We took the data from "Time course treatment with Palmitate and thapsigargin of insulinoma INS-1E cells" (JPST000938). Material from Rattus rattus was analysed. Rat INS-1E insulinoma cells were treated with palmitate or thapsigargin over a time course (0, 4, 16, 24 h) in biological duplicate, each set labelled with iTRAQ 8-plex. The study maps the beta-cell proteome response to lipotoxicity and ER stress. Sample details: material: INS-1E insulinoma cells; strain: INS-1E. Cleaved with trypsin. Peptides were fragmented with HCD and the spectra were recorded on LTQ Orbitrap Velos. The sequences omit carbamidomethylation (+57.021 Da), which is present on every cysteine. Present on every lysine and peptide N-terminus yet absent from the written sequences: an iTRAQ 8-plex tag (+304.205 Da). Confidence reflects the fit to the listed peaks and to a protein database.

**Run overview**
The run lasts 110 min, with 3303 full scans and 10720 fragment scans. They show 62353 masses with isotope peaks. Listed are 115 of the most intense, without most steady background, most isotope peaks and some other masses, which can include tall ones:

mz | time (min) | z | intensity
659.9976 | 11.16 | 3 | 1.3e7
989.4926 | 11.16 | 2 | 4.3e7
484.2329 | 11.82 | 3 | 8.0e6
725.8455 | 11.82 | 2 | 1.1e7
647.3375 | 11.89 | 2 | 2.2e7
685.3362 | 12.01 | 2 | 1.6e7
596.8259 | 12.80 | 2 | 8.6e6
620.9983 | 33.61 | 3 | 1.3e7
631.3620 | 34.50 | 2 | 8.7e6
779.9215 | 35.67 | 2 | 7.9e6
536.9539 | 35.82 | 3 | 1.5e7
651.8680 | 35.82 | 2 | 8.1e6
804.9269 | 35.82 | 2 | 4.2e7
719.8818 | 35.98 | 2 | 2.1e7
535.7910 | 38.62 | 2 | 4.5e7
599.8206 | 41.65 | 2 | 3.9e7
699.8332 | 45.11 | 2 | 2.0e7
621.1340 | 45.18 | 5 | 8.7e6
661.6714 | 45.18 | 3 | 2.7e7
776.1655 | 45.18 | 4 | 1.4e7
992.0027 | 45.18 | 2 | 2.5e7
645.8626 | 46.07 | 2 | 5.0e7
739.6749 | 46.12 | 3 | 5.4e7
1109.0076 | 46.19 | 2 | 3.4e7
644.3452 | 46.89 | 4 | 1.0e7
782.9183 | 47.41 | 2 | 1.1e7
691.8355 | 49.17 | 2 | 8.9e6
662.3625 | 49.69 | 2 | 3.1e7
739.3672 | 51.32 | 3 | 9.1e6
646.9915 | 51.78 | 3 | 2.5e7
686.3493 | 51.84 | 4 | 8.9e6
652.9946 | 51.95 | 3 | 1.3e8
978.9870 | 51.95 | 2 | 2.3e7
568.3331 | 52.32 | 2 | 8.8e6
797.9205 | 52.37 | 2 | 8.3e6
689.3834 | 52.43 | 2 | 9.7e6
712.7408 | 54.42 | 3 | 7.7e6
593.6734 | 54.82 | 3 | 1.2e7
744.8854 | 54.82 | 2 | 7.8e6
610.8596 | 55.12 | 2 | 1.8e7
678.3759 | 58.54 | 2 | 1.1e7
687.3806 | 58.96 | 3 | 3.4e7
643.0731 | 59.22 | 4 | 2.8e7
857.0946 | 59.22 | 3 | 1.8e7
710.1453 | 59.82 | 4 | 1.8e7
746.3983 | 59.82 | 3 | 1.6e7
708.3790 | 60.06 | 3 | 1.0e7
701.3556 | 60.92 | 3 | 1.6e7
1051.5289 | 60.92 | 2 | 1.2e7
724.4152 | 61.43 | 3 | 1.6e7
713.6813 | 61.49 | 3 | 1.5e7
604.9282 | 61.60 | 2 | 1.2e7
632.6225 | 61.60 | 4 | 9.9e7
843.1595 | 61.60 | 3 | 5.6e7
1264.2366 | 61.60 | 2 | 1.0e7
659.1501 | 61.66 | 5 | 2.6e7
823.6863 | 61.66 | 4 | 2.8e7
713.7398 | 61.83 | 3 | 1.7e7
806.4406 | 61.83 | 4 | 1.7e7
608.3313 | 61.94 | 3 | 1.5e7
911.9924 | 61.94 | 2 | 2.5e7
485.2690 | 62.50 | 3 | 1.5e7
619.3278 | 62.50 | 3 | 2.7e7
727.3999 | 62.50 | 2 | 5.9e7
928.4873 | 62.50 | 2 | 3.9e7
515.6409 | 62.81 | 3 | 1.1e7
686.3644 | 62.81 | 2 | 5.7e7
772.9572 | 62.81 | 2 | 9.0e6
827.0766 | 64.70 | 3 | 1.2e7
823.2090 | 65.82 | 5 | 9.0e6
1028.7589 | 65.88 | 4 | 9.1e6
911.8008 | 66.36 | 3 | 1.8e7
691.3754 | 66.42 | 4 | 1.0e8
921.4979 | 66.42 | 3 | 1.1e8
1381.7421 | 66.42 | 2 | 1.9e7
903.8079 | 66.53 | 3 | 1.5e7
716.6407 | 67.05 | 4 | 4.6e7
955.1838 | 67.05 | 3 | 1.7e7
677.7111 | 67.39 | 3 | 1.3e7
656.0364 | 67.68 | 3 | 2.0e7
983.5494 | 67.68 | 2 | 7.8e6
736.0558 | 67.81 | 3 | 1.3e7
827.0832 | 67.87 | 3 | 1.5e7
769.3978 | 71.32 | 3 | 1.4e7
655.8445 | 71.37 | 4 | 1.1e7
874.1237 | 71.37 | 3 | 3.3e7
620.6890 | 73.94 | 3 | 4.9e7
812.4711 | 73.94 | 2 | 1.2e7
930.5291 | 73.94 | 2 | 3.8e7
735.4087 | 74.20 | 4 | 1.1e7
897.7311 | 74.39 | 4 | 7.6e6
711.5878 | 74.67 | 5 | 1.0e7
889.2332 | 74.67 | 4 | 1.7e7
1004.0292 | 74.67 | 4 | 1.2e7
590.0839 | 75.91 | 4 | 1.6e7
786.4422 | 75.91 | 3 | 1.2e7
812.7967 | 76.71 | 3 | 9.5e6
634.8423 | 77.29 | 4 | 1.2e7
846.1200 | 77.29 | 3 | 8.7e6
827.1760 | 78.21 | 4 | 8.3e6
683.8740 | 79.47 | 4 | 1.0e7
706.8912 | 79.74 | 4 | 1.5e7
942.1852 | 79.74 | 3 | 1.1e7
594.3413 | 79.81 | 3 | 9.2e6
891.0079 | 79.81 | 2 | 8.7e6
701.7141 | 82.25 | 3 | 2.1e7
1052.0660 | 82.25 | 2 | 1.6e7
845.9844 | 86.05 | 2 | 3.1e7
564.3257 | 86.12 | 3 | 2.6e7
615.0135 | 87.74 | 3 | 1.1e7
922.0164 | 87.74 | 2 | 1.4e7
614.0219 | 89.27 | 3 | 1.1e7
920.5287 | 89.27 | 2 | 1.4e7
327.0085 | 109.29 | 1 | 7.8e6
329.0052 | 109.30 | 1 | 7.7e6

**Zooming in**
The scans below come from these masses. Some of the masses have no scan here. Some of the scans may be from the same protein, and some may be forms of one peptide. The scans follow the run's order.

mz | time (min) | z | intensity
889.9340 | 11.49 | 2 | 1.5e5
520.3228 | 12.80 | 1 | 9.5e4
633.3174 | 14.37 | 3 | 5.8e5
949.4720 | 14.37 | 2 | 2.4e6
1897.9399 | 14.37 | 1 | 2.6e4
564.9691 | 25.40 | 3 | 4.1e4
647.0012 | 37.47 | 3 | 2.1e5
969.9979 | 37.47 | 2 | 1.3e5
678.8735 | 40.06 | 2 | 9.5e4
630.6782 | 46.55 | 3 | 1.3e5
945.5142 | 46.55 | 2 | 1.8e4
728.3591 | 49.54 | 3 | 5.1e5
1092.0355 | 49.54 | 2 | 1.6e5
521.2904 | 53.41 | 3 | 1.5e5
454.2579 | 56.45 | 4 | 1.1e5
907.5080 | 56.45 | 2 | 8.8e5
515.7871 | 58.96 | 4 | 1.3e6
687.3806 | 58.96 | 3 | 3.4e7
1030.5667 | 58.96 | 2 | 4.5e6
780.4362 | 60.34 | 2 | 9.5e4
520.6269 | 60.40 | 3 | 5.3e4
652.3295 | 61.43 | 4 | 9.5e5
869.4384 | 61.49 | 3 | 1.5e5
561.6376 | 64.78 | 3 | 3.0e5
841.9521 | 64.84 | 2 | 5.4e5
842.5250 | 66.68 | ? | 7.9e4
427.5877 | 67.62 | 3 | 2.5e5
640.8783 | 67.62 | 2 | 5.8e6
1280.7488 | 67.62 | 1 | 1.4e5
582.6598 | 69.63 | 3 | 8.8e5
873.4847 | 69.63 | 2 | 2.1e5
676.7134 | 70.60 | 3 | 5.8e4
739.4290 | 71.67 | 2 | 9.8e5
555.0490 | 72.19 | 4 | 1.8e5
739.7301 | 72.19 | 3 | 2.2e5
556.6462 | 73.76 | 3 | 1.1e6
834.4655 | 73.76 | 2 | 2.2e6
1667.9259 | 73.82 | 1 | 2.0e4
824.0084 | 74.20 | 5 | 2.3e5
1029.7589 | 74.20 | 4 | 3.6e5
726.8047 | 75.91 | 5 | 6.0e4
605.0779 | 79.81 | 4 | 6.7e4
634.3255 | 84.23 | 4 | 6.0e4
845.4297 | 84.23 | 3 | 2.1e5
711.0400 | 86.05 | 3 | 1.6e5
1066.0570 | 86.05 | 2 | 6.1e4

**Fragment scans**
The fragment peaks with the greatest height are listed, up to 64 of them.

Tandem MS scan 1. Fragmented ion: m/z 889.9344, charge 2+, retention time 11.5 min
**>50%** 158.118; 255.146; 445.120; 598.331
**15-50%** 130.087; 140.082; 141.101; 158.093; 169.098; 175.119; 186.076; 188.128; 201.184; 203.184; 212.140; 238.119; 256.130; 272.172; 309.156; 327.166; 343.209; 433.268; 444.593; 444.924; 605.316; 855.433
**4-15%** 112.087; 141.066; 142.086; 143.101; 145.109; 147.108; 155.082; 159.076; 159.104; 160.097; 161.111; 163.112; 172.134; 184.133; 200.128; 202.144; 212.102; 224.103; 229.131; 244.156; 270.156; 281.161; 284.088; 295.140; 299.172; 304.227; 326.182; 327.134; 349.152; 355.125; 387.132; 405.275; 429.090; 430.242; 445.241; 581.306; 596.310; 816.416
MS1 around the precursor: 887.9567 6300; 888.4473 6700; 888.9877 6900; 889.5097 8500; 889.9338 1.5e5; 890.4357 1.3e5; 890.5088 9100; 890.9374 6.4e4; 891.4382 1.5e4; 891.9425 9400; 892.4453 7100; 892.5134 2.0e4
Assigned peaks: 175.119 (y1 +R) | 272.172 (y2 +P) | 343.209 (y3 +A) | 430.242 (y4 +S) | 598.331 (y6 +PA) | 433.268 (b1 +Q) | 605.316 (b3 +GD) | 158.093 (y1-NH3) | 255.146 (y2-NH3) | 326.182 (y3-NH3) | 581.306 (y6-NH3) | 816.416 (b6-H2O) | 405.275 (a1) | 238.119 (internal PAS-H2O) | 256.130 (internal PAS) | 327.166 (internal PASA) | 112.087 (imm R-NH3)
Matches:
1) QGDAGTM(+15.99)AEPASAPR 0.99

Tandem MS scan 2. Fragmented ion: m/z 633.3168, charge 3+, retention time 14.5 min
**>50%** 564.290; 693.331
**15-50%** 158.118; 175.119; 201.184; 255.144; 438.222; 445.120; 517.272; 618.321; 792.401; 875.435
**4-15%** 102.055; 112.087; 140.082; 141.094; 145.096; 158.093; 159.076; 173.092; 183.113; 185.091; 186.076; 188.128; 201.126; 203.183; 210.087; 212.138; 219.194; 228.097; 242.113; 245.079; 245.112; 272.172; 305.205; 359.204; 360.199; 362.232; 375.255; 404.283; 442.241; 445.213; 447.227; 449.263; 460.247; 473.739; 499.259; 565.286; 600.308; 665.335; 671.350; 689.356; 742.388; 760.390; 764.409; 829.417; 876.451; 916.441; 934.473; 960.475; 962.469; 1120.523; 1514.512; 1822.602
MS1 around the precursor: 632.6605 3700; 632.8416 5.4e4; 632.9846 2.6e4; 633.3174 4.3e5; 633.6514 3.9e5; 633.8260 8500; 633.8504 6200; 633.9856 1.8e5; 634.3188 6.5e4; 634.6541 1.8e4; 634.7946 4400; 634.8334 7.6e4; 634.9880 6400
Assigned peaks: 175.119 (y1 +R) | 272.172 (y2 +P) | 359.204 (y3 +S) | 460.247 (y4 +T) | 517.272 (y5 +G) | 618.321 (y6 +T) | 689.356 (y7 +A) | 760.390 (y8 +A) | 934.473 (y10 +SS) | 362.232 (b1 +G) | 449.263 (b2 +S) | 564.290 (b3 +D) | 693.331 (b4 +E) | 792.401 (b5 +V) | 158.093 (y1-NH3) | 255.144 (y2-NH3) | 442.241 (y4-H2O) | 499.259 (y5-H2O) | 600.308 (y6-H2O) | 671.350 (y7-H2O) | 742.388 (y8-H2O) | 829.417 (y9-H2O) | 916.441 (y10-H2O) | 875.435 (b6-H2O) | 1120.523 (b9-H2O) | 665.335 (a4) | 764.409 (a5) | 145.096 (internal TA-CO) | 159.076 (internal AS) | 173.092 (internal TA) | 183.113 (internal VT-H2O) | 185.091 (internal SP) | 201.126 (internal VT) | 245.079 (internal DE) | 102.055 (imm E) | 112.087 (imm R-NH3) | 565.286 (b3 M+1) | 876.451 (b6-H2O M+1)
Matches:
1) GSDEVTASSAATGTSPR 0.99

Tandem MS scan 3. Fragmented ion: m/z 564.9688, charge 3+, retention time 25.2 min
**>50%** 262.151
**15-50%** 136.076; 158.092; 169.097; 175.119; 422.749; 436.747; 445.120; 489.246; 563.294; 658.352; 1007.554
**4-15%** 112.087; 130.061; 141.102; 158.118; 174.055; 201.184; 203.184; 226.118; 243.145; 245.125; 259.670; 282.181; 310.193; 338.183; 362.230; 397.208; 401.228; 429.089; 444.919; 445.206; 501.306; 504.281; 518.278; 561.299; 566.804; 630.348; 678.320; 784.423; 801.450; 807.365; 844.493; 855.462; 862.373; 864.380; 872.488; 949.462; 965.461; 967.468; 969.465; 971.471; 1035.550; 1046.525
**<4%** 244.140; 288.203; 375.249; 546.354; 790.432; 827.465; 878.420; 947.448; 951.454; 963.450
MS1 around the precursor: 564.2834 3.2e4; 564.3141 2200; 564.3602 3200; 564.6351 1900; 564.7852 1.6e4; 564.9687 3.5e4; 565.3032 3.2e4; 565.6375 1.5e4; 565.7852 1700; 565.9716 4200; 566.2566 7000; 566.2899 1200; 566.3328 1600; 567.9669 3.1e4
Assigned peaks: 175.119 (y1 +R) | 262.151 (y2 +S) | 561.299 (y5 +ALD) | 658.352 (y6 +P) | 949.462 (y9 +GAY) | 1046.525 (y10 +P) | 362.230 (b1 +G) | 259.670 (b2 2+ +R) | 801.450 (b5 +EPG) | 401.228 (b5 2+) | 872.488 (b6 +A) | 436.747 (b6 2+) | 1035.550 (b7 +Y) | 518.278 (b7 2+) | 566.804 (b8 2+ +P) | 158.092 (y1-NH3) | 244.140 (y2-H2O) | 245.125 (y2-NH3) | 501.306 (b2-NH3) | 630.348 (b3-NH3) | 784.423 (b5-NH3) | 855.462 (b6-NH3) | 844.493 (a6) | 1007.554 (a7) | 141.102 (internal PA-CO) | 169.097 (internal PA) | 226.118 (internal PGA) | 282.181 (internal PAL) | 397.208 (internal PALD) | 112.087 (imm R-NH3) | 136.076 (imm Y)
Matches:
1) GREPGAYPALDSR 0.99

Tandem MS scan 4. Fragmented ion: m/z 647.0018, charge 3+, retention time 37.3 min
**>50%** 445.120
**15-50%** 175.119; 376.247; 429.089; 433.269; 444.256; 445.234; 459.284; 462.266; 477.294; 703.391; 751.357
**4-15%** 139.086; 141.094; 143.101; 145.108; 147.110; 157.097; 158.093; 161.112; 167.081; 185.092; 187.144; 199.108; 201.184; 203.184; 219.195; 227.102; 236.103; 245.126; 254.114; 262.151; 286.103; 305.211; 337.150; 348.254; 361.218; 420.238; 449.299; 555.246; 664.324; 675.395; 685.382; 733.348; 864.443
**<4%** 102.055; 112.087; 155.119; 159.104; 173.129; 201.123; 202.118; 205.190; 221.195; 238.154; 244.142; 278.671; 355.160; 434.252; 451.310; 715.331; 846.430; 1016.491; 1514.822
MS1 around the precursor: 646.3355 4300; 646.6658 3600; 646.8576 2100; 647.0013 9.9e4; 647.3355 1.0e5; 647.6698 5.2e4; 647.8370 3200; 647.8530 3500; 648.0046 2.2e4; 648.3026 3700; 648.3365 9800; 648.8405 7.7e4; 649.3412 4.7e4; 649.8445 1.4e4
Assigned peaks: 175.119 (y1 +R) | 262.151 (y2 +S) | 361.218 (y3 +V) | 462.266 (y4 +T) | 664.324 (y6 +SD) | 751.357 (y7 +S) | 864.443 (y8 +L) | 376.247 (b1 +A) | 477.294 (b2 +T) | 703.391 (b4 +PE) | 158.093 (y1-NH3) | 244.142 (y2-H2O) | 245.126 (y2-NH3) | 444.256 (y4-H2O) | 445.234 (y4-NH3) | 733.348 (y7-H2O) | 846.430 (y8-H2O) | 459.284 (b2-H2O) | 685.382 (b4-H2O) | 348.254 (a1) | 449.299 (a2) | 675.395 (a4) | 157.097 (internal PS-CO) | 167.081 (internal PS-H2O) | 173.129 (internal LS-CO) | 185.092 (internal PS) | 199.108 (internal TP) | 201.123 (internal LS) | 227.102 (internal PE) | 102.055 (imm E) | 112.087 (imm R-NH3) | 305.211 (cleaved tag)
Matches:
1) ATPEPSSTLSSDTVSR 0.99

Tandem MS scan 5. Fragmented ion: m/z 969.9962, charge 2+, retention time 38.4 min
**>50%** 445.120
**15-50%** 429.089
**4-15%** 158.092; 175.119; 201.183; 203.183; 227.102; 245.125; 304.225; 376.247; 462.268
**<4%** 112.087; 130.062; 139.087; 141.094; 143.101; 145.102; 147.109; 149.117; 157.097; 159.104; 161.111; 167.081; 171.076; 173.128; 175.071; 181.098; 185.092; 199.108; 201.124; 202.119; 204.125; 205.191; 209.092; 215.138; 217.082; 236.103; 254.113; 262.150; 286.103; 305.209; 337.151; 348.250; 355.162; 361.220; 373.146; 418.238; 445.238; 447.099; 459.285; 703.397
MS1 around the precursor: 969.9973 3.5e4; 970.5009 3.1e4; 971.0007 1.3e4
Same neutral mass as scan 4, at another charge. The peaks in common include that scan's b1, b4, y1, y2, y3 and y4.
Assigned peaks: 175.119 (y1 +R) | 262.150 (y2 +S) | 361.220 (y3 +V) | 462.268 (y4 +T) | 376.247 (b1 +A) | 703.397 (b4 +TPE) | 158.092 (y1-NH3) | 245.125 (y2-NH3) | 445.238 (y4-NH3) | 459.285 (b2-H2O) | 348.250 (a1) | 112.087 (imm R-NH3) | 305.209 (cleaved tag)
Matches:
1) ATPEPSSTLSSDTVSR 0.90

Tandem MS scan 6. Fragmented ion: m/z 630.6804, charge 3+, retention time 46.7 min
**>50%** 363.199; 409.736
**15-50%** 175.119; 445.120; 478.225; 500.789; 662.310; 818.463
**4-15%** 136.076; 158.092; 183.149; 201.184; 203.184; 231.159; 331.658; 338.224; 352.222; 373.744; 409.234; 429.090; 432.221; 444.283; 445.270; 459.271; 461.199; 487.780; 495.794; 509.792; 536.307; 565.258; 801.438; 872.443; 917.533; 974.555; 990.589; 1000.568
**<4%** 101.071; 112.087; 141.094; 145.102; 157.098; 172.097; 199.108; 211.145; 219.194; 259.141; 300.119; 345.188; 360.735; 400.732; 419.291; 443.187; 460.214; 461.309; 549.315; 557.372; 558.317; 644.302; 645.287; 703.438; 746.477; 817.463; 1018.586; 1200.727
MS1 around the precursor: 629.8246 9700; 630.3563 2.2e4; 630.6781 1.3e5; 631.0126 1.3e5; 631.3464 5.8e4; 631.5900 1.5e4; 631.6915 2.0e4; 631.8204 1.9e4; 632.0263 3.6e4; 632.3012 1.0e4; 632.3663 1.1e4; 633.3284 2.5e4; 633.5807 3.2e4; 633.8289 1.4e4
Assigned peaks: 175.119 (y1 +R) | 363.199 (y3 +ST) | 478.225 (y4 +D) | 565.258 (y5 +S) | 662.310 (y6 +P) | 331.658 (y6 2+) | 872.443 (y8 +PI) | 461.309 (b1 +R) | 231.159 (b1 2+) | 703.438 (b3 +IE) | 352.222 (b3 2+) | 818.463 (b4 +D) | 409.736 (b4 2+) | 917.533 (b5 +V) | 459.271 (b5 2+) | 1018.586 (b6 +T) | 509.792 (b6 2+) | 558.317 (b7 2+ +P) | 158.092 (y1-NH3) | 259.141 (y2-NH3) | 345.188 (y3-H2O) | 460.214 (y4-H2O) | 461.199 (y4-NH3) | 644.302 (y6-H2O) | 645.287 (y6-NH3) | 557.372 (b2-NH3) | 801.438 (b4-NH3) | 400.732 (b4-H2O 2+) | 1000.568 (b6-H2O) | 500.789 (b6-H2O 2+) | 549.315 (b7-H2O 2+) | 990.589 (a6) | 183.149 (internal PI-CO) | 199.108 (internal TP) | 211.145 (internal PI) | 300.119 (internal PSD) | 112.087 (imm R-NH3)
Matches:
1) RIEDVTPIPSDSTR 0.99

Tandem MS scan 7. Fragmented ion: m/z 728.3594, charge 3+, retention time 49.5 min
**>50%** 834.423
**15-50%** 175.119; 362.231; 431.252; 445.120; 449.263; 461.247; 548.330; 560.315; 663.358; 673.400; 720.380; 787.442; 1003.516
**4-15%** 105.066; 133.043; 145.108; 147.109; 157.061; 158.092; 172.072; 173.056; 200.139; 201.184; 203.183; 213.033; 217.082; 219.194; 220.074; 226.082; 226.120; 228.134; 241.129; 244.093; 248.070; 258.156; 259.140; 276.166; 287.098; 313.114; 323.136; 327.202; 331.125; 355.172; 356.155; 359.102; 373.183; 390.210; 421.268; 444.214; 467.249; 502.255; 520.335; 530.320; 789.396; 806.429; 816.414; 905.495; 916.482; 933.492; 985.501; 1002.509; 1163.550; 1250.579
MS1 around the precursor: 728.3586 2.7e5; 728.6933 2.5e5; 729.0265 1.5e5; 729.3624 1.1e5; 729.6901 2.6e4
Assigned peaks: 175.119 (y1 +R) | 276.166 (y2 +T) | 390.210 (y3 +N) | 461.247 (y4 +A) | 560.315 (y5 +V) | 673.400 (y6 +L) | 787.442 (y7 +N) | 916.482 (y8 +E) | 1003.516 (y9 +S) | 1163.550 (y10 +C) | 1250.579 (y11 +S) | 362.231 (b1 +G) | 449.263 (b2 +S) | 548.330 (b3 +V) | 663.358 (b4 +D) | 720.380 (b5 +G) | 834.423 (b6 +N) | 933.492 (b7 +V) | 158.092 (y1-NH3) | 258.156 (y2-H2O) | 259.140 (y2-NH3) | 373.183 (y3-NH3) | 985.501 (y9-H2O) | 431.252 (b2-H2O) | 530.320 (b3-H2O) | 816.414 (b6-H2O) | 1002.509 (b8-H2O) | 421.268 (a2) | 520.335 (a3) | 806.429 (a6) | 905.495 (a7) | 172.072 (internal GN) | 173.056 (internal DG) | 200.139 (internal NL-CO) | 217.082 (internal SE) | 220.074 (internal SC-CO) | 226.082 (internal EN-H2O) | 228.134 (internal NL) | 244.093 (internal EN) | 248.070 (internal SC) | 287.098 (internal DGN) | 313.114 (internal SEN-H2O) | 327.202 (internal NLV) | 331.125 (internal SEN) | 444.214 (internal SENL) | 133.043 (imm C(cam))
Matches:
1) GSVDGNVSCSENLVANTR 0.99

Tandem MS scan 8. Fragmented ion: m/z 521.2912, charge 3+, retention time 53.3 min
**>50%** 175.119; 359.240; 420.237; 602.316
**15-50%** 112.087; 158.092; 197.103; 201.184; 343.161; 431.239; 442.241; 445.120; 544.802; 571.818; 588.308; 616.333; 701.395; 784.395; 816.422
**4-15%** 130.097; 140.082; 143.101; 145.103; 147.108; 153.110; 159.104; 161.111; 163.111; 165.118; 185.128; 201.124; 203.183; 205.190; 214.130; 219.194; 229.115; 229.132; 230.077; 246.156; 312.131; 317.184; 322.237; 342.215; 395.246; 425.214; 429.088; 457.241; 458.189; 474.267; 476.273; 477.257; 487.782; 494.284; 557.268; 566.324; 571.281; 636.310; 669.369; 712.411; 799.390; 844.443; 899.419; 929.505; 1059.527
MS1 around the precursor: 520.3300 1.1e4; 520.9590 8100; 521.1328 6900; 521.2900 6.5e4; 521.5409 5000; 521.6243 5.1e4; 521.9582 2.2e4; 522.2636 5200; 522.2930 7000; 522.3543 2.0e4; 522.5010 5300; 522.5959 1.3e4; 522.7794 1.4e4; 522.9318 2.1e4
Assigned peaks: 175.119 (y1 +R) | 246.156 (y2 +A) | 359.240 (y3 +L) | 474.267 (y4 +D) | 588.308 (y5 +N) | 701.395 (y6 +L) | 816.422 (y7 +D) | 929.505 (y8 +L) | 571.818 (y10 2+ +GR) | 420.237 (b1 +D) | 477.257 (b2 +G) | 317.184 (b3 2+ +R) | 431.239 (b5 2+ +LD) | 487.782 (b6 2+ +L) | 544.802 (b7 2+ +N) | 602.316 (b8 2+ +D) | 158.092 (y1-NH3) | 229.132 (y2-NH3) | 342.215 (y3-NH3) | 457.241 (y4-NH3) | 571.281 (y5-NH3) | 799.390 (y7-NH3) | 616.333 (b3-NH3) | 844.443 (b5-NH3) | 185.128 (internal LA) | 201.124 (internal LD-CO) | 214.130 (internal GR) | 229.115 (internal LD) | 230.077 (internal ND) | 343.161 (internal DLN) | 442.241 (internal GRLD) | 458.189 (internal DLND) | 112.087 (imm R-NH3)
Matches:
1) DGRLDLNDLAR 0.99

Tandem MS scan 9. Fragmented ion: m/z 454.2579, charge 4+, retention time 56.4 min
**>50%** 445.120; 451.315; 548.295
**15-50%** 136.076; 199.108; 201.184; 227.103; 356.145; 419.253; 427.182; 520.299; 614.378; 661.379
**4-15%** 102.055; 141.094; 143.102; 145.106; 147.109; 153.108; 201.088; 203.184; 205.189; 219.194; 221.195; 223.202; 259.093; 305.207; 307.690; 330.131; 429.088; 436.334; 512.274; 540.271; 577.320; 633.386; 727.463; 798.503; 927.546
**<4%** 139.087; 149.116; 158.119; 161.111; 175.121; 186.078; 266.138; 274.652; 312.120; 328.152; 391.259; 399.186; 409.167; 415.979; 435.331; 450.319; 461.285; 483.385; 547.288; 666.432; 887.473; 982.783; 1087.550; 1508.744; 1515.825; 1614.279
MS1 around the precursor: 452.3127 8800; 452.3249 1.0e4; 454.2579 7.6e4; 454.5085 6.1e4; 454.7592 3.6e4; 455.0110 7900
Assigned peaks: 451.315 (y1 +K) | 614.378 (y2 +Y) | 307.690 (y2 2+) | 727.463 (y3 +L) | 798.503 (y4 +A) | 927.546 (y5 +E) | 577.320 (y7 2+ +PE) | 419.253 (b1 +N) | 548.295 (b2 +E) | 661.379 (b3 +I) | 887.473 (b5 +PE) | 1087.550 (b7 +EA) | 391.259 (a1) | 520.299 (a2) | 633.386 (a3) | 199.108 (internal PE-CO) | 201.088 (internal EA) | 227.103 (internal PE) | 259.093 (internal EE) | 312.120 (internal EEA-H2O) | 330.131 (internal EEA) | 356.145 (internal PEE) | 427.182 (internal PEEA) | 540.271 (internal PEEAL) | 102.055 (imm E) | 136.076 (imm Y) | 305.207 (cleaved tag)
Matches:
1) NEIPEEALYK 0.99

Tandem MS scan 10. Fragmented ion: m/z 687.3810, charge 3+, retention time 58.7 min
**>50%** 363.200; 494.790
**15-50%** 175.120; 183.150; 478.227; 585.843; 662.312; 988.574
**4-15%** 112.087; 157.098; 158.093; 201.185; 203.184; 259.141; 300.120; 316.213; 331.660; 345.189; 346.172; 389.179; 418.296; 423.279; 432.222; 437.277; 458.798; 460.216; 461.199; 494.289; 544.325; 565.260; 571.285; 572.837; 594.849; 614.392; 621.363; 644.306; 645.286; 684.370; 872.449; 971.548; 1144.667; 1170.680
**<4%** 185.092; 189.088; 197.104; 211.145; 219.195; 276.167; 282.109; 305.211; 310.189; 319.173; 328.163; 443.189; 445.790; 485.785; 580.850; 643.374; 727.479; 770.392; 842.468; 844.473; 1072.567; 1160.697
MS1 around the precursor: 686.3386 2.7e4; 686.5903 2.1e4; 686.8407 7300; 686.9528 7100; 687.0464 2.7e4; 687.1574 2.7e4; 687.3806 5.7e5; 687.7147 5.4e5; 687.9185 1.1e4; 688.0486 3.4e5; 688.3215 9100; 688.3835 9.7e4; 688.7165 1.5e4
Relative to scan 6, the neutral mass is about 170.10 Da heavier. The peaks in common include that scan's y1, y3, y4, y5, y6, y6 2+ and y8. Shifted by that mass, divided by the ion's charge: scan 6's b1 2+ to 316.213 (b3 2+ here), b3 2+ to 437.277 (b5 2+ here), b4 to 988.574 (b6 here), b4 2+ to 494.790 (b6 2+ here), b5 2+ to 544.325 (b7 2+ here).
Assigned peaks: 175.120 (y1 +R) | 276.167 (y2 +T) | 363.200 (y3 +S) | 478.227 (y4 +D) | 565.260 (y5 +S) | 662.312 (y6 +P) | 331.660 (y6 2+) | 872.449 (y8 +PI) | 1072.567 (y10 +VT) | 418.296 (b1 +I) | 316.213 (b3 2+ +GR) | 437.277 (b5 2+ +IE) | 988.574 (b6 +D) | 494.790 (b6 2+) | 544.325 (b7 2+ +V) | 594.849 (b8 2+ +T) | 643.374 (b9 2+ +P) | 158.093 (y1-NH3) | 259.141 (y2-NH3) | 345.189 (y3-H2O) | 346.172 (y3-NH3) | 460.216 (y4-H2O) | 461.199 (y4-NH3) | 644.306 (y6-H2O) | 645.286 (y6-NH3) | 614.392 (b3-NH3) | 727.479 (b4-NH3) | 971.548 (b6-NH3) | 485.785 (b6-H2O 2+) | 1170.680 (b8-H2O) | 585.843 (b8-H2O 2+) | 157.098 (internal PS-CO) | 183.150 (internal PI-CO) | 185.092 (internal PS) | 189.088 (internal ST) | 211.145 (internal PI) | 282.109 (internal PSD-H2O) | 300.120 (internal PSD) | 112.087 (imm R-NH3) | 305.211 (cleaved tag)
Matches:
1) IGRIEDVTPIPSDSTR 0.99

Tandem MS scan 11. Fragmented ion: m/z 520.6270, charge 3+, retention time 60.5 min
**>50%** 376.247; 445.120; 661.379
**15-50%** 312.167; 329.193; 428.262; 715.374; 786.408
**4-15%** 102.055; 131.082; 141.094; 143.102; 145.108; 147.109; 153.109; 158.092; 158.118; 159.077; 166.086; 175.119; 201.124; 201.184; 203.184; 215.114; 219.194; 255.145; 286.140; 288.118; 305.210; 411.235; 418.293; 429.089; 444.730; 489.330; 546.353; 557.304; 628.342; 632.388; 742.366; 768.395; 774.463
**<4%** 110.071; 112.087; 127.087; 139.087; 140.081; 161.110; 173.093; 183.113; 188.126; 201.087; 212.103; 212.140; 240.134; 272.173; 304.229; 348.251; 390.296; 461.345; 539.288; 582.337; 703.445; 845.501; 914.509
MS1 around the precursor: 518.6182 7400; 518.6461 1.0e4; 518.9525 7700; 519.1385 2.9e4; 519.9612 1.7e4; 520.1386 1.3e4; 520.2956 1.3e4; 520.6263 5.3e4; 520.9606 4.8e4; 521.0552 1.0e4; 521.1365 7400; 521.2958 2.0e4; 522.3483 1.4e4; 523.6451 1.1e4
Assigned peaks: 175.119 (y1 +R) | 272.173 (y2 +P) | 329.193 (y3 +G) | 428.262 (y4 +V) | 557.304 (y5 +E) | 628.342 (y6 +A) | 715.374 (y7 +S) | 786.408 (y8 +A) | 376.247 (b1 +A) | 489.330 (b2 +I) | 546.353 (b3 +G) | 661.379 (b4 +D) | 774.463 (b5 +L) | 845.501 (b6 +A) | 158.092 (y1-NH3) | 255.145 (y2-NH3) | 312.167 (y3-NH3) | 411.235 (y4-NH3) | 539.288 (y5-H2O) | 768.395 (y8-H2O) | 914.509 (b7-H2O) | 348.251 (a1) | 461.345 (a2) | 131.082 (internal AS-CO) | 159.077 (internal AS) | 173.093 (internal AE-CO) | 201.087 (internal AE) | 286.140 (internal IGD) | 288.118 (internal SAE) | 102.055 (imm E) | 112.087 (imm R-NH3) | 305.210 (cleaved tag)
Matches:
1) AIGDLASAEVGPR 0.99

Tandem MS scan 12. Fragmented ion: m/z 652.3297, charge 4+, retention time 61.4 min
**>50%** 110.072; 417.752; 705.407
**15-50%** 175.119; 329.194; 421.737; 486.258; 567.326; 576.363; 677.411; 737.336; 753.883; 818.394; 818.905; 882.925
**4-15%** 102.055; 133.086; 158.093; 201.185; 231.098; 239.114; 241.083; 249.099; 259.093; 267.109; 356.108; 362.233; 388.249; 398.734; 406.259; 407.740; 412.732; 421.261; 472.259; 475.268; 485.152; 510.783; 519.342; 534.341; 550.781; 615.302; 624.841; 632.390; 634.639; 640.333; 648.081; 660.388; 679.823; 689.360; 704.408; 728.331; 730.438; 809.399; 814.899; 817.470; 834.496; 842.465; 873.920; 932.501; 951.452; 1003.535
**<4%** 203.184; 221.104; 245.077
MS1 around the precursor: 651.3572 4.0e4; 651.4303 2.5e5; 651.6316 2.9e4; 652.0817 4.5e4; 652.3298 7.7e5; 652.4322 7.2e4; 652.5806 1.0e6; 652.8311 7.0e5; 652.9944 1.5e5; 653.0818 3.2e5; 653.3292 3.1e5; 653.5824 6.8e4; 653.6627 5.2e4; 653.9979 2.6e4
Assigned peaks: 175.119 (y1 +R) | 421.261 (y3 +FV) | 534.341 (y4 +L) | 834.496 (y7 +SGR) | 417.752 (y7 2+) | 475.268 (y8 2+ +D) | 510.783 (y9 2+ +A) | 567.326 (y10 2+ +L) | 624.841 (y11 2+ +D) | 689.360 (y12 2+ +E) | 753.883 (y13 2+ +E) | 818.394 (y14 2+ +E) | 882.925 (y15 2+ +E) | 951.452 (y16 2+ +H) | 634.639 (y16 3+) | 406.259 (b1 +T) | 519.342 (b2 +L) | 576.363 (b3 +G) | 705.407 (b4 +E) | 842.465 (b5 +H) | 421.737 (b5 2+) | 486.258 (b6 2+ +E) | 550.781 (b7 2+ +E) | 615.302 (b8 2+ +E) | 679.823 (b9 2+ +E) | 737.336 (b10 2+ +D) | 158.093 (y1-NH3) | 730.438 (y6-NH3) | 817.470 (y7-NH3) | 932.501 (y8-NH3) | 1003.535 (y9-NH3) | 809.399 (y14-H2O 2+) | 873.920 (y15-H2O 2+) | 412.732 (b5-H2O 2+) | 728.331 (b10-H2O 2+) | 677.411 (a4) | 648.081 (p-NH3 4+) | 231.098 (internal EE-CO) | 239.114 (internal EH-CO) | 241.083 (internal EE-H2O) | 245.077 (internal ED) | 249.099 (internal EH-H2O) | 259.093 (internal EE) | 267.109 (internal EH) | 102.055 (imm E) | 110.072 (imm H) | 818.905 (y14 2+ M+1)
Matches:
1) TLGEHEEEEDLADSGRLFVR 0.99

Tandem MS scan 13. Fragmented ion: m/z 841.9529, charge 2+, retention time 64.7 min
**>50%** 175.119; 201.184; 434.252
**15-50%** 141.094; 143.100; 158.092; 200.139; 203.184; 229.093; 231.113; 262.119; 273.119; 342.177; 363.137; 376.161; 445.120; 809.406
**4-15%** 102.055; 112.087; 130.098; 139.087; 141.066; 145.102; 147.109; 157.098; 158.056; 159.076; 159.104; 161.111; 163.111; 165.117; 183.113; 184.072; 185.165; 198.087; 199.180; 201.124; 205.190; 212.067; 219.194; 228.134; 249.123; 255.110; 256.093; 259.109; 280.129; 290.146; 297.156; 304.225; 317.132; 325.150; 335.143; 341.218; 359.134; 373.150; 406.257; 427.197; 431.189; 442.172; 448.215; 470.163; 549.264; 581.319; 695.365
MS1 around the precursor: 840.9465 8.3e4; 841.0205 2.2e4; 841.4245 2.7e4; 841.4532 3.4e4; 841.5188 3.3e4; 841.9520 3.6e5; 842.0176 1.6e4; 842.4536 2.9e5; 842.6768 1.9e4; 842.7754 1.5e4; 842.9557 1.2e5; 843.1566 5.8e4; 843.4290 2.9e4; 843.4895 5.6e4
Assigned peaks: 175.119 (y1 +R) | 290.146 (y2 +D) | 448.215 (y4 +GT) | 549.264 (y5 +T) | 434.252 (b1 +E) | 581.319 (b2 +F) | 695.365 (b3 +N) | 809.406 (b4 +N) | 158.092 (y1-NH3) | 273.119 (y2-NH3) | 431.189 (y4-NH3) | 406.257 (a1) | 341.218 (internal NLL) | 342.177 (internal NNL) | 376.161 (internal FNN) | 102.055 (imm E) | 112.087 (imm R-NH3)
Matches:
1) EFNNLLVTGTDR 0.99

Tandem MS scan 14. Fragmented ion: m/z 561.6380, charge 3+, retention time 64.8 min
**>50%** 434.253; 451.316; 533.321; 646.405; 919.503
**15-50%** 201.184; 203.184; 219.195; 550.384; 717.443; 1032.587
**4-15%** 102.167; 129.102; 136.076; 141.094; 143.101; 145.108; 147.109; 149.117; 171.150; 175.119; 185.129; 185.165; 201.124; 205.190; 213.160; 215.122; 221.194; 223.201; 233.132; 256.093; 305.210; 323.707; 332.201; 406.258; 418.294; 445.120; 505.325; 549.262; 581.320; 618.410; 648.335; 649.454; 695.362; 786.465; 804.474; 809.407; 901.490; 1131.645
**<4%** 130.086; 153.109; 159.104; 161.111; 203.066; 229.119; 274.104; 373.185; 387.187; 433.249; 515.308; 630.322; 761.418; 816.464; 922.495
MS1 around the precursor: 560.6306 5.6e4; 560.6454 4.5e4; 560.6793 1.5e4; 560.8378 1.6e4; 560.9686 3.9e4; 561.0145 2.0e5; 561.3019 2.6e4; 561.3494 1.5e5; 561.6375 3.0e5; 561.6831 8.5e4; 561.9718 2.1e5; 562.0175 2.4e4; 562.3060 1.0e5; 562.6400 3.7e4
The same neutral mass as scan 13, in a different charge state and at about the same time. Shared peaks include that scan's b1, b2, b3, b4, y1 and y5.
Assigned peaks: 175.119 (y1 +R) | 549.262 (y5) | 648.335 (y6 +V) | 761.418 (y7 +L) | 434.253 (b1 +E) | 581.320 (b2 +F) | 695.362 (b3 +N) | 809.407 (b4 +N) | 922.495 (b5 +L) | 373.185 (y3-H2O) | 630.322 (y6-H2O) | 406.258 (a1) | 305.210 (cleaved tag)
Matches:
1) EFNNLLVTGTDR 0.99
Probably mixed in: EVLASDLVVK [z=3] - 451.316 (y1) | 533.321 (b2) | 550.384 (y2) | 646.405 (b3) | 649.454 (y3) | 717.443 (b4) | 804.474 (b5) | 919.503 (b6) | 1032.587 (b7) | 1131.645 (b8)

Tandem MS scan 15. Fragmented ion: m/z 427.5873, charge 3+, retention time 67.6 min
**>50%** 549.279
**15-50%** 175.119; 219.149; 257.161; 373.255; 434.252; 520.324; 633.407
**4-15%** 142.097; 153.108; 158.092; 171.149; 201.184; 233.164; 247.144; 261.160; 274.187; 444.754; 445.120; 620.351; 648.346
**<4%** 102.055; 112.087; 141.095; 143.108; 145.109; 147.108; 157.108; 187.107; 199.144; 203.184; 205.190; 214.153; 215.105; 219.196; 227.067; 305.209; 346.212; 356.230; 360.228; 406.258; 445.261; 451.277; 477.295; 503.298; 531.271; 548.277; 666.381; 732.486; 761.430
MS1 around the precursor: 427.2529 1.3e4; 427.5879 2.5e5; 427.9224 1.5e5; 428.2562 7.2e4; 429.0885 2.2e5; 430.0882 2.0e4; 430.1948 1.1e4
Assigned peaks: 175.119 (y1 +R) | 274.187 (y2 +V) | 373.255 (y3 +V) | 520.324 (y4 +F) | 633.407 (y5 +L) | 732.486 (y6 +V) | 434.252 (b1 +E) | 549.279 (b2 +D) | 648.346 (b3 +V) | 761.430 (b4 +L) | 157.108 (y1-H2O) | 158.092 (y1-NH3) | 257.161 (y2-NH3) | 356.230 (y3-NH3) | 503.298 (y4-NH3) | 531.271 (b2-H2O) | 406.258 (a1) | 620.351 (a3) | 171.149 (internal VV-CO) | 187.107 (internal DV-CO) | 199.144 (internal VV) | 215.105 (internal DV) | 219.149 (internal FV-CO) | 233.164 (internal LF-CO) | 247.144 (internal FV) | 261.160 (internal LF) | 346.212 (internal FVV) | 360.228 (internal VLF) | 102.055 (imm E) | 112.087 (imm R-NH3) | 305.209 (cleaved tag)
Matches:
1) EDVLFVVR 0.99

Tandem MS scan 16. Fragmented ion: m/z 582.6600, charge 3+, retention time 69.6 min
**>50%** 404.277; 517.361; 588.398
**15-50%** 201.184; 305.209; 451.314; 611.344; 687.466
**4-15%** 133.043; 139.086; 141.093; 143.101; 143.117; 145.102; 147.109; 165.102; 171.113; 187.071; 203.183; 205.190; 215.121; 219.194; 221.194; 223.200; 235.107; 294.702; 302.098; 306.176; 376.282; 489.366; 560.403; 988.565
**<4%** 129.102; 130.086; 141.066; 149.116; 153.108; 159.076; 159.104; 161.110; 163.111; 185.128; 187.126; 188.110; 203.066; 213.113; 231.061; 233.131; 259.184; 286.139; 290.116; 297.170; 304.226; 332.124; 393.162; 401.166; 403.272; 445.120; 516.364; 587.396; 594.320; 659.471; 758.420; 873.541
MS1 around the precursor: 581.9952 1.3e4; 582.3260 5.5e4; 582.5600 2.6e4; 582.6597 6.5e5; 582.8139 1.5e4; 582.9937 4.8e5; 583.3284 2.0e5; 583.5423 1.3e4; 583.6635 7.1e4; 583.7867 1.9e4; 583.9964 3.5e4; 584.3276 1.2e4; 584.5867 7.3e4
Assigned peaks: 451.314 (y1 +K) | 611.344 (y2 +C) | 306.176 (y2 2+) | 404.277 (b1 +V) | 517.361 (b2 +I) | 588.398 (b3 +A) | 687.466 (b4 +V) | 594.320 (y2-NH3) | 376.282 (a1) | 489.366 (a2) | 560.403 (a3) | 659.471 (a4) | 143.117 (internal AV-CO) | 159.076 (internal AD-CO) | 171.113 (internal AV) | 185.128 (internal IA) | 187.071 (internal AD) | 203.066 (internal DD-CO) | 231.061 (internal DD) | 286.139 (internal VAD) | 302.098 (internal ADD) | 401.166 (internal VADD) | 133.043 (imm C(cam)) | 305.209 (cleaved tag)
Matches:
1) VIAVADDFCK 0.99

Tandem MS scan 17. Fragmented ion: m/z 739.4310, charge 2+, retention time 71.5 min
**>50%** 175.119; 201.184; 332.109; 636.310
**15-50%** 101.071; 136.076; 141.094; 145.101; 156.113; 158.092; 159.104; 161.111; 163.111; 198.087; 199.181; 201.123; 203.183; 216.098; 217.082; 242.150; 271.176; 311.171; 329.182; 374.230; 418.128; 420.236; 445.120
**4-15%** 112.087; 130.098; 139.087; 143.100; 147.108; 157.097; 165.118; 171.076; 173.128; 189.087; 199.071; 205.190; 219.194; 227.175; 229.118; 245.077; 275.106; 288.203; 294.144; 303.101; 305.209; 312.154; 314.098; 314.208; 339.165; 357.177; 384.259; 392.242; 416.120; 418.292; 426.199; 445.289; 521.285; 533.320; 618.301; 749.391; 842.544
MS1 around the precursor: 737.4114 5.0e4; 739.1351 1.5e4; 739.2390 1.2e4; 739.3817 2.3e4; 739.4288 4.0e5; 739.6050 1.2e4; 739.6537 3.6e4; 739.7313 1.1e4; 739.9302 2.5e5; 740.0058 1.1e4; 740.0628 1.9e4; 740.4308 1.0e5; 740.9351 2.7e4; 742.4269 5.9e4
Assigned peaks: 175.119 (y1 +R) | 288.203 (y2 +L) | 842.544 (y7) | 392.242 (b1 +S) | 521.285 (b2 +E) | 636.310 (b3 +D) | 749.391 (b4 +L) | 158.092 (y1-NH3) | 271.176 (y2-NH3) | 384.259 (y3-NH3) | 618.301 (b3-H2O) | 311.171 (internal LQS-H2O) | 314.208 (internal SLL) | 329.182 (internal LQS) | 357.177 (internal DLQ) | 101.071 (imm Q) | 112.087 (imm R-NH3) | 305.209 (cleaved tag)
Matches:
1) SEDLQSLLLR 0.99

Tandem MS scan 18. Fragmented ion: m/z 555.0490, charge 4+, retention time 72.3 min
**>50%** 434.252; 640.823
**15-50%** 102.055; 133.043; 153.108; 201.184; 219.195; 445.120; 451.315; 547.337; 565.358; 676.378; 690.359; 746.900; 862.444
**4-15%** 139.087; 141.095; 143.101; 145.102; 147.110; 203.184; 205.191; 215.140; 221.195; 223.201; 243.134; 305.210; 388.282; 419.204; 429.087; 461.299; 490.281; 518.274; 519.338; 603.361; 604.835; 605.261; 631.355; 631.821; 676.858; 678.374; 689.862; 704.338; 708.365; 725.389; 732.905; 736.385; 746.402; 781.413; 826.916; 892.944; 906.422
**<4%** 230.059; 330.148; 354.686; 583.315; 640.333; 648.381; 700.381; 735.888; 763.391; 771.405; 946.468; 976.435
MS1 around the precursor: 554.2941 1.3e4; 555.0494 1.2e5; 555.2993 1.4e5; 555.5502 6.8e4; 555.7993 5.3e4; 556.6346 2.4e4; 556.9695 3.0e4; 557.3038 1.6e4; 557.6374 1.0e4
Assigned peaks: 451.315 (y1 +K) | 565.358 (y2 +N) | 725.389 (y3 +C) | 604.835 (y7 2+) | 678.374 (y8 2+ +F) | 735.888 (y9 2+ +D) | 771.405 (y10 2+ +A) | 434.252 (b1 +E) | 547.337 (b2 +L) | 676.378 (b3 +E) | 862.444 (b5 +AD) | 583.315 (b7 2+ +FR) | 640.823 (b8 2+ +D) | 690.359 (b9 2+ +V) | 746.900 (b10 2+ +L) | 826.916 (b11 2+ +C) | 708.365 (y3-NH3) | 354.686 (y3-NH3 2+) | 518.274 (y6-NH3 2+) | 631.821 (b8-H2O 2+) | 519.338 (a2) | 648.381 (a3) | 215.140 (internal LE-CO) | 243.134 (internal LE) | 419.204 (internal DFR) | 102.055 (imm E) | 133.043 (imm C(cam)) | 305.210 (cleaved tag) | 736.385 (y9 2+ M+1)
Matches:
1) ELEADFRDVLCNK 0.99

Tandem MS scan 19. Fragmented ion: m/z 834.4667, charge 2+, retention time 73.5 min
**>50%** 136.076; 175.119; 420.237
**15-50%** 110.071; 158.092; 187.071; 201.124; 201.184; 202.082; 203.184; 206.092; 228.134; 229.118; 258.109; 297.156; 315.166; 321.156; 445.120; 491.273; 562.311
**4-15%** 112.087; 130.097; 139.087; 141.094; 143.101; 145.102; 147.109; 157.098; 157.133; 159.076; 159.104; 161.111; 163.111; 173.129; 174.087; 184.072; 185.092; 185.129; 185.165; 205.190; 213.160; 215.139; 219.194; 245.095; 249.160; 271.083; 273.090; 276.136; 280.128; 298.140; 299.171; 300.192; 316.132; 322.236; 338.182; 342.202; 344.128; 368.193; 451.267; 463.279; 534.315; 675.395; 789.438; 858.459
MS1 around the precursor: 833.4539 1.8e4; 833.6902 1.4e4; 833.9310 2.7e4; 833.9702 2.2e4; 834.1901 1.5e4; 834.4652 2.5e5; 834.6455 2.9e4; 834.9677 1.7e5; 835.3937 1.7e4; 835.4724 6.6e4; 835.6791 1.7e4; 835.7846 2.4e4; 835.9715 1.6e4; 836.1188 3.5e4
Assigned peaks: 175.119 (y1 +R) | 338.182 (y2 +Y) | 451.267 (y3 +I) | 420.237 (b1 +D) | 491.273 (b2 +A) | 562.311 (b3 +A) | 675.395 (b4 +I) | 789.438 (b5 +N) | 158.092 (y1-NH3) | 321.156 (y2-NH3) | 858.459 (b6-H2O) | 463.279 (a2) | 534.315 (a3) | 157.133 (internal AI-CO) | 173.129 (internal SL-CO) | 174.087 (internal NS-CO) | 184.072 (internal NS-H2O) | 185.129 (internal AI) | 185.165 (internal LV-CO) | 201.124 (internal SL) | 202.082 (internal NS) | 213.160 (internal LV) | 228.134 (internal IN) | 229.118 (internal VE) | 297.156 (internal INS-H2O) | 299.171 (internal AIN) | 300.192 (internal SLV) | 315.166 (internal INS) | 342.202 (internal LVE) | 112.087 (imm R-NH3) | 136.076 (imm Y)
Matches:
1) DAAINSLVEIYR 0.99

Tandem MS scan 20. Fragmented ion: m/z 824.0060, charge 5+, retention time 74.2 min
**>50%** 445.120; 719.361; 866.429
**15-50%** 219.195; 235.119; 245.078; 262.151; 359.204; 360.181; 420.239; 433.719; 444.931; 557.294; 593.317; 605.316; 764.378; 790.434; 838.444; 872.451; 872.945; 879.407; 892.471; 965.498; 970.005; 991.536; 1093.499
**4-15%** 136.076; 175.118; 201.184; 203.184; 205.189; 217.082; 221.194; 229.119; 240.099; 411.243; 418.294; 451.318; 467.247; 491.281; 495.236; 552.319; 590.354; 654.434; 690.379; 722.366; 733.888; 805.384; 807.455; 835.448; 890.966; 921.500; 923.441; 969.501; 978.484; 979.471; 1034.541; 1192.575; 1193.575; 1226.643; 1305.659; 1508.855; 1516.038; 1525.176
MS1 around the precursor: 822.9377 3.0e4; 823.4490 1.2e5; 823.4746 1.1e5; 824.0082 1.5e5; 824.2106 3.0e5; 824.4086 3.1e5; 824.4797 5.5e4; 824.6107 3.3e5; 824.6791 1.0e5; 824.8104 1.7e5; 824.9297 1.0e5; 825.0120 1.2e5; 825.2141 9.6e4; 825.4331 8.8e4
Assigned peaks: 175.118 (y1 +R) | 262.151 (y2 +S) | 359.204 (y3 +P) | 593.317 (y5 +PH) | 764.378 (y7 +GN) | 879.407 (y8 +D) | 978.484 (y9 +V) | 1093.499 (y10 +D) | 1192.575 (y11 +V) | 1305.659 (y12 +L) | 872.451 (y16 2+) | 420.239 (b1 +D) | 491.281 (b2 +A) | 605.316 (b3 +N) | 719.361 (b4 +N) | 866.429 (b5 +F) | 965.498 (b6 +V) | 838.444 (a5) | 217.082 (internal DE-CO) | 229.119 (internal LD) | 235.119 (internal PH) | 245.078 (internal DE) | 495.236 (internal PHLM(+15.99)) | 552.319 (internal PPPFL) | 872.945 (y16 2+ M+1) | 979.471 (y9 M+1) | 1193.575 (y11 M+1)
Matches:
1) DANNFVLDEQTQQAPHLM(+15.99)PPPFLVDVDGNPHPSR 0.99

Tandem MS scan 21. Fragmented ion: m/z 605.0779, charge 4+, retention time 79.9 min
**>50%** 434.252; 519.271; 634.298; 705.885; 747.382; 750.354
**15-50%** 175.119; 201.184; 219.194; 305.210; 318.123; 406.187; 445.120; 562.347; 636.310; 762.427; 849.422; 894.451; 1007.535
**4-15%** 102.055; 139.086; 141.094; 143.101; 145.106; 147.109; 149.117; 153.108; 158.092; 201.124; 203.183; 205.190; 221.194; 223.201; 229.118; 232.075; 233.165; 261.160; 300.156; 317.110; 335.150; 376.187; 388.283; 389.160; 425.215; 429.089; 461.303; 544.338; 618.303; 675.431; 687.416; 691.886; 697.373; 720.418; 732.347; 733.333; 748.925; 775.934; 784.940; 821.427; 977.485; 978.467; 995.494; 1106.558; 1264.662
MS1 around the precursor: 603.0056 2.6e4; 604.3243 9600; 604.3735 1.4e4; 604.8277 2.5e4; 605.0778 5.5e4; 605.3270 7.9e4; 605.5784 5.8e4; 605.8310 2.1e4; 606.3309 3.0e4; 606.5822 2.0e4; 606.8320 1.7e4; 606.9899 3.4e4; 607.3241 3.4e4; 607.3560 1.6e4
Assigned peaks: 175.119 (y1 +R) | 335.150 (y2 +C) | 406.187 (y3 +A) | 519.271 (y4 +L) | 634.298 (y5 +D) | 747.382 (y6 +L) | 894.451 (y7 +F) | 1007.535 (y8 +L) | 720.418 (y9 2+ +K) | 784.940 (y10 2+ +E) | 434.252 (b1 +E) | 636.310 (b3 +SD) | 750.354 (b4 +N) | 849.422 (b5 +V) | 978.467 (b6 +E) | 705.885 (b7 2+ +K) | 762.427 (b8 2+ +L) | 158.092 (y1-NH3) | 318.123 (y2-NH3) | 389.160 (y3-NH3) | 775.934 (y10-H2O 2+) | 618.303 (b3-H2O) | 732.347 (b4-H2O) | 733.333 (b4-NH3) | 697.373 (b7-NH3 2+) | 821.427 (a5) | 201.124 (internal VE-CO) | 229.118 (internal VE) | 232.075 (internal AC) | 233.165 (internal LF-CO) | 261.160 (internal LF) | 300.156 (internal DLA) | 317.110 (internal SDN) | 376.187 (internal FLD) | 544.338 (internal EK-H2O) | 562.347 (internal EK) | 675.431 (internal EKL) | 102.055 (imm E) | 305.210 (cleaved tag)
Matches:
1) ESDNVEKLFLDLACR 0.99

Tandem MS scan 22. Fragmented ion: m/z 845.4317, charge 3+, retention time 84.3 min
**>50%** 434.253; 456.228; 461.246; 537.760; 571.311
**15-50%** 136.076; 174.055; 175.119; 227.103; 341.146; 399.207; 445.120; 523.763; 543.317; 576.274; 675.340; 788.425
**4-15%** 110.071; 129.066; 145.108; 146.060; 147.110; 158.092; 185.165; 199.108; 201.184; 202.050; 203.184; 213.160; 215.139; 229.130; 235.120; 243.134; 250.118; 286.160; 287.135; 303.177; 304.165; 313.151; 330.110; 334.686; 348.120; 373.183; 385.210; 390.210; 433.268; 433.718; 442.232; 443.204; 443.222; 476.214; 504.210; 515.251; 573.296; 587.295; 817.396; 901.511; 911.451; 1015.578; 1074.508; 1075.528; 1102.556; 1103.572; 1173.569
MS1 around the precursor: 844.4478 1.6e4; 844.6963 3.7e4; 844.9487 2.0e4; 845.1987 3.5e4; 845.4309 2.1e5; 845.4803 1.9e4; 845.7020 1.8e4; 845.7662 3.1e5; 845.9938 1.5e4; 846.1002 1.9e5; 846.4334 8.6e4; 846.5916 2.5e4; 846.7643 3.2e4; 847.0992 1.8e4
Assigned peaks: 175.119 (y1 +R) | 303.177 (y3 +GA) | 390.210 (y4 +S) | 461.246 (y5 +A) | 576.274 (y6 +D) | 675.340 (y7 +V) | 788.425 (y8 +L) | 901.511 (y9 +L) | 434.253 (b1 +E) | 571.311 (b2 +H) | 286.160 (b2 2+) | 334.686 (b3 2+ +P) | 399.207 (b4 2+ +E) | 911.451 (b5 +N) | 456.228 (b5 2+) | 1074.508 (b6 +Y) | 537.760 (b6 2+) | 1173.569 (b7 +V) | 587.295 (b7 2+) | 817.396 (b10 2+ +LEW(+31.99)) | 158.092 (y1-NH3) | 229.130 (y2-NH3) | 373.183 (y4-NH3) | 1102.556 (y10-NH3) | 543.317 (a2) | 129.066 (internal GA) | 185.165 (internal VL-CO) | 199.108 (internal PE-CO) | 213.160 (internal VL) | 215.139 (internal LE-CO) | 227.103 (internal PE) | 235.120 (internal HP) | 243.134 (internal LE) | 287.135 (internal ASGA) | 330.110 (internal EW(+31.99)-H2O) | 341.146 (internal PEN) | 348.120 (internal EW(+31.99)) | 504.210 (internal PENY) | 110.071 (imm H) | 136.076 (imm Y) | 1075.528 (b6 M+1) | 1103.572 (y10-NH3 M+1)
Matches:
1) EHPENYVLEW(+31.99)LLVDASGAR 0.90

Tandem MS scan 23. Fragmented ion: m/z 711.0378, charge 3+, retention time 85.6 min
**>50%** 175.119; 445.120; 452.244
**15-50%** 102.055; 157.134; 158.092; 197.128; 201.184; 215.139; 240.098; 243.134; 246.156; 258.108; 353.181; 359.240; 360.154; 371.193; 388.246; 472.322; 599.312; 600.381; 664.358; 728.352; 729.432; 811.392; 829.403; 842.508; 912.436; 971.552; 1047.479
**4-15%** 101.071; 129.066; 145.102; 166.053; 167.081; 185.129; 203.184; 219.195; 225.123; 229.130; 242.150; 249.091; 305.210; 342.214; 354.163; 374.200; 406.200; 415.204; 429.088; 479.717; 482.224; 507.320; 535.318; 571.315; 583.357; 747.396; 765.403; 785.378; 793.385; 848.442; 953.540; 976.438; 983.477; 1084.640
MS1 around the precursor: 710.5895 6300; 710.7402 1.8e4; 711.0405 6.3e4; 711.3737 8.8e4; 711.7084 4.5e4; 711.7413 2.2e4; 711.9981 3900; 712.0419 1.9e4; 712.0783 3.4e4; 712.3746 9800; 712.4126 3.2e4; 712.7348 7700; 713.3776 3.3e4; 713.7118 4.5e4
Assigned peaks: 175.119 (y1 +R) | 246.156 (y2 +A) | 359.240 (y3 +L) | 472.322 (y4 +L) | 600.381 (y5 +Q) | 729.432 (y6 +E) | 842.508 (y7 +I) | 971.552 (y8 +E) | 1084.640 (y9 +I) | 452.244 (b1 +M(+15.99)) | 599.312 (b2 +F) | 728.352 (b3 +E) | 829.403 (b4 +T) | 976.438 (b5 +M(+15.99)) | 1047.479 (b6 +A) | 158.092 (y1-NH3) | 229.130 (y2-NH3) | 342.214 (y3-NH3) | 583.357 (y5-NH3) | 953.540 (y8-H2O) | 535.318 (b2-CH4SO) | 664.358 (b3-CH4SO) | 765.403 (b4-CH4SO) | 811.392 (b4-H2O) | 912.436 (b5-CH4SO) | 983.477 (b6-CH4SO) | 571.315 (a2) | 157.134 (internal AI-CO) | 185.129 (internal AI) | 215.139 (internal IE-CO) | 225.123 (internal IE-H2O) | 240.098 (internal EQ-H2O) | 242.150 (internal QL) | 243.134 (internal IE) | 249.091 (internal TM(+15.99)) | 258.108 (internal EQ) | 353.181 (internal IEQ-H2O) | 371.193 (internal IEQ) | 101.071 (imm Q) | 102.055 (imm E) | 305.210 (cleaved tag)
Matches:
1) M(+15.99)FETM(+15.99)AIEIEQLLAR 0.99

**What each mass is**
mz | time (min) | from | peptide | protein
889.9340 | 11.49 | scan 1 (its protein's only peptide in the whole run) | QGDAGTM(+15.99)AEPASAPR | Uncharacterized protein C9orf40 homolog (Q66H24) (rests on one peptide)
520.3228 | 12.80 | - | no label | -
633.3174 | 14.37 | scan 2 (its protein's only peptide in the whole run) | GSDEVTASSAATGTSPR | Cast (rests on one peptide)
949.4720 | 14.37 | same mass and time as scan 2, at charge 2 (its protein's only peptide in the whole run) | GSDEVTASSAATGTSPR | Cast (rests on one peptide)
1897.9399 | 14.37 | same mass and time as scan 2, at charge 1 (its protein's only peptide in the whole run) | GSDEVTASSAATGTSPR | Cast (rests on one peptide)
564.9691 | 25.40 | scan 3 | GREPGAYPALDSR | Chgb
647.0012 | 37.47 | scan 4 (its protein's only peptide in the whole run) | ATPEPSSTLSSDTVSR | Coro1a (rests on one peptide)
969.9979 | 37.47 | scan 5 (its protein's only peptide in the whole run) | ATPEPSSTLSSDTVSR | Coro1a (rests on one peptide)
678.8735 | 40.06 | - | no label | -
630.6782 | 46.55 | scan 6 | RIEDVTPIPSDSTR | Rps14
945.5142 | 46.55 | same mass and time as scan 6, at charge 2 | RIEDVTPIPSDSTR | Rps14
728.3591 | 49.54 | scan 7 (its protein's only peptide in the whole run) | GSVDGNVSCSENLVANTR | Phf3 (rests on one peptide)
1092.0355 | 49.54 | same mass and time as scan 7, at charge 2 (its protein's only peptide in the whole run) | GSVDGNVSCSENLVANTR | Phf3 (rests on one peptide)
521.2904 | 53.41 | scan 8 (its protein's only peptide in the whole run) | DGRLDLNDLAR | Scgn (rests on one peptide)
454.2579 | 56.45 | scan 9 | NEIPEEALYK | Atp2b1
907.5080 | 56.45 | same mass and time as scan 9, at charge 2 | NEIPEEALYK | Atp2b1
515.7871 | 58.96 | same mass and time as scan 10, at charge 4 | IGRIEDVTPIPSDSTR | Rps14
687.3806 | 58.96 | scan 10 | IGRIEDVTPIPSDSTR | Rps14
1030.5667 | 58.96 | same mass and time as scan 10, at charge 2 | IGRIEDVTPIPSDSTR | Rps14
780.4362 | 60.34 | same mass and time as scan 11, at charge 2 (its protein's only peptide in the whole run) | AIGDLASAEVGPR | Rnpep (rests on one peptide)
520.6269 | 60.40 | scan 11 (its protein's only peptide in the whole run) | AIGDLASAEVGPR | Rnpep (rests on one peptide)
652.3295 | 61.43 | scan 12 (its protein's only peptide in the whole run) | TLGEHEEEEDLADSGRLFVR | Rbm19 (rests on one peptide)
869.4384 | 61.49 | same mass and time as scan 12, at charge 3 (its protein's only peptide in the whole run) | TLGEHEEEEDLADSGRLFVR | Rbm19 (rests on one peptide)
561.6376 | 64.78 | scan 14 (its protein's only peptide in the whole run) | EFNNLLVTGTDR | Ppfia1 (rests on one peptide)
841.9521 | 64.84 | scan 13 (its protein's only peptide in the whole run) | EFNNLLVTGTDR | Ppfia1 (rests on one peptide)
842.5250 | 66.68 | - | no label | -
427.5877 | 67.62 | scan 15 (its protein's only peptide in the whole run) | EDVLFVVR | Sorcs2 (rests on one peptide)
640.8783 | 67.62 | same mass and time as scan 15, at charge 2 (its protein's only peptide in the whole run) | EDVLFVVR | Sorcs2 (rests on one peptide)
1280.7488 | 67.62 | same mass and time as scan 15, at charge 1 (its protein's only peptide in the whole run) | EDVLFVVR | Sorcs2 (rests on one peptide)
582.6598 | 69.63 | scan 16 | VIAVADDFCK | Eml4
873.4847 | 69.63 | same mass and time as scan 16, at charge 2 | VIAVADDFCK | Eml4
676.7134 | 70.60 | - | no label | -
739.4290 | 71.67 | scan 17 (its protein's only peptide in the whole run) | SEDLQSLLLR | Casp9 (rests on one peptide)
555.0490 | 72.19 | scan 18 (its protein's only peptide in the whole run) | ELEADFRDVLCNK | Cog4 (rests on one peptide)
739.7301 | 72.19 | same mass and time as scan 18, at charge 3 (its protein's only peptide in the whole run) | ELEADFRDVLCNK | Cog4 (rests on one peptide)
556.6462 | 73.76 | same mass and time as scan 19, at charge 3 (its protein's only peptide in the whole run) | DAAINSLVEIYR | Clasp1 (rests on one peptide)
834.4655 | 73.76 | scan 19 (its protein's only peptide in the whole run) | DAAINSLVEIYR | Clasp1 (rests on one peptide)
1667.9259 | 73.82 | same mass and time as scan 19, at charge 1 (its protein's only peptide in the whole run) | DAAINSLVEIYR | Clasp1 (rests on one peptide)
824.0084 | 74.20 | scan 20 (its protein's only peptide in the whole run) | DANNFVLDEQTQQAPHLM(+15.99)PPPFLVDVDGNPHPSR | Phip (rests on one peptide)
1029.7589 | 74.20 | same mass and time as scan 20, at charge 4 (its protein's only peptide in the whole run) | DANNFVLDEQTQQAPHLM(+15.99)PPPFLVDVDGNPHPSR | Phip (rests on one peptide)
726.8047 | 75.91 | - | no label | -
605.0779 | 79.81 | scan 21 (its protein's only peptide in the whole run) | ESDNVEKLFLDLACR | Rab30 (rests on one peptide)
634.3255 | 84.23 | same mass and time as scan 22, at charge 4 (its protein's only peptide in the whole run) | EHPENYVLEW(+31.99)LLVDASGAR | Bcam (rests on one peptide)
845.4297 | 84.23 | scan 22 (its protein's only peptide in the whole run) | EHPENYVLEW(+31.99)LLVDASGAR | Bcam (rests on one peptide)
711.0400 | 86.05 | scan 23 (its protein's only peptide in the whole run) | M(+15.99)FETM(+15.99)AIEIEQLLAR | Gosr1 (rests on one peptide)
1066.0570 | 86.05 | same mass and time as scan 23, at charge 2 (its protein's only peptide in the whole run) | M(+15.99)FETM(+15.99)AIEIEQLLAR | Gosr1 (rests on one peptide)

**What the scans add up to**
- Scans 6 and 10: 2 peptides of Small ribosomal subunit protein uS11 (Rps14, P13471, Rattus norvegicus). These scans cover residues 126-141 of its 151 residues.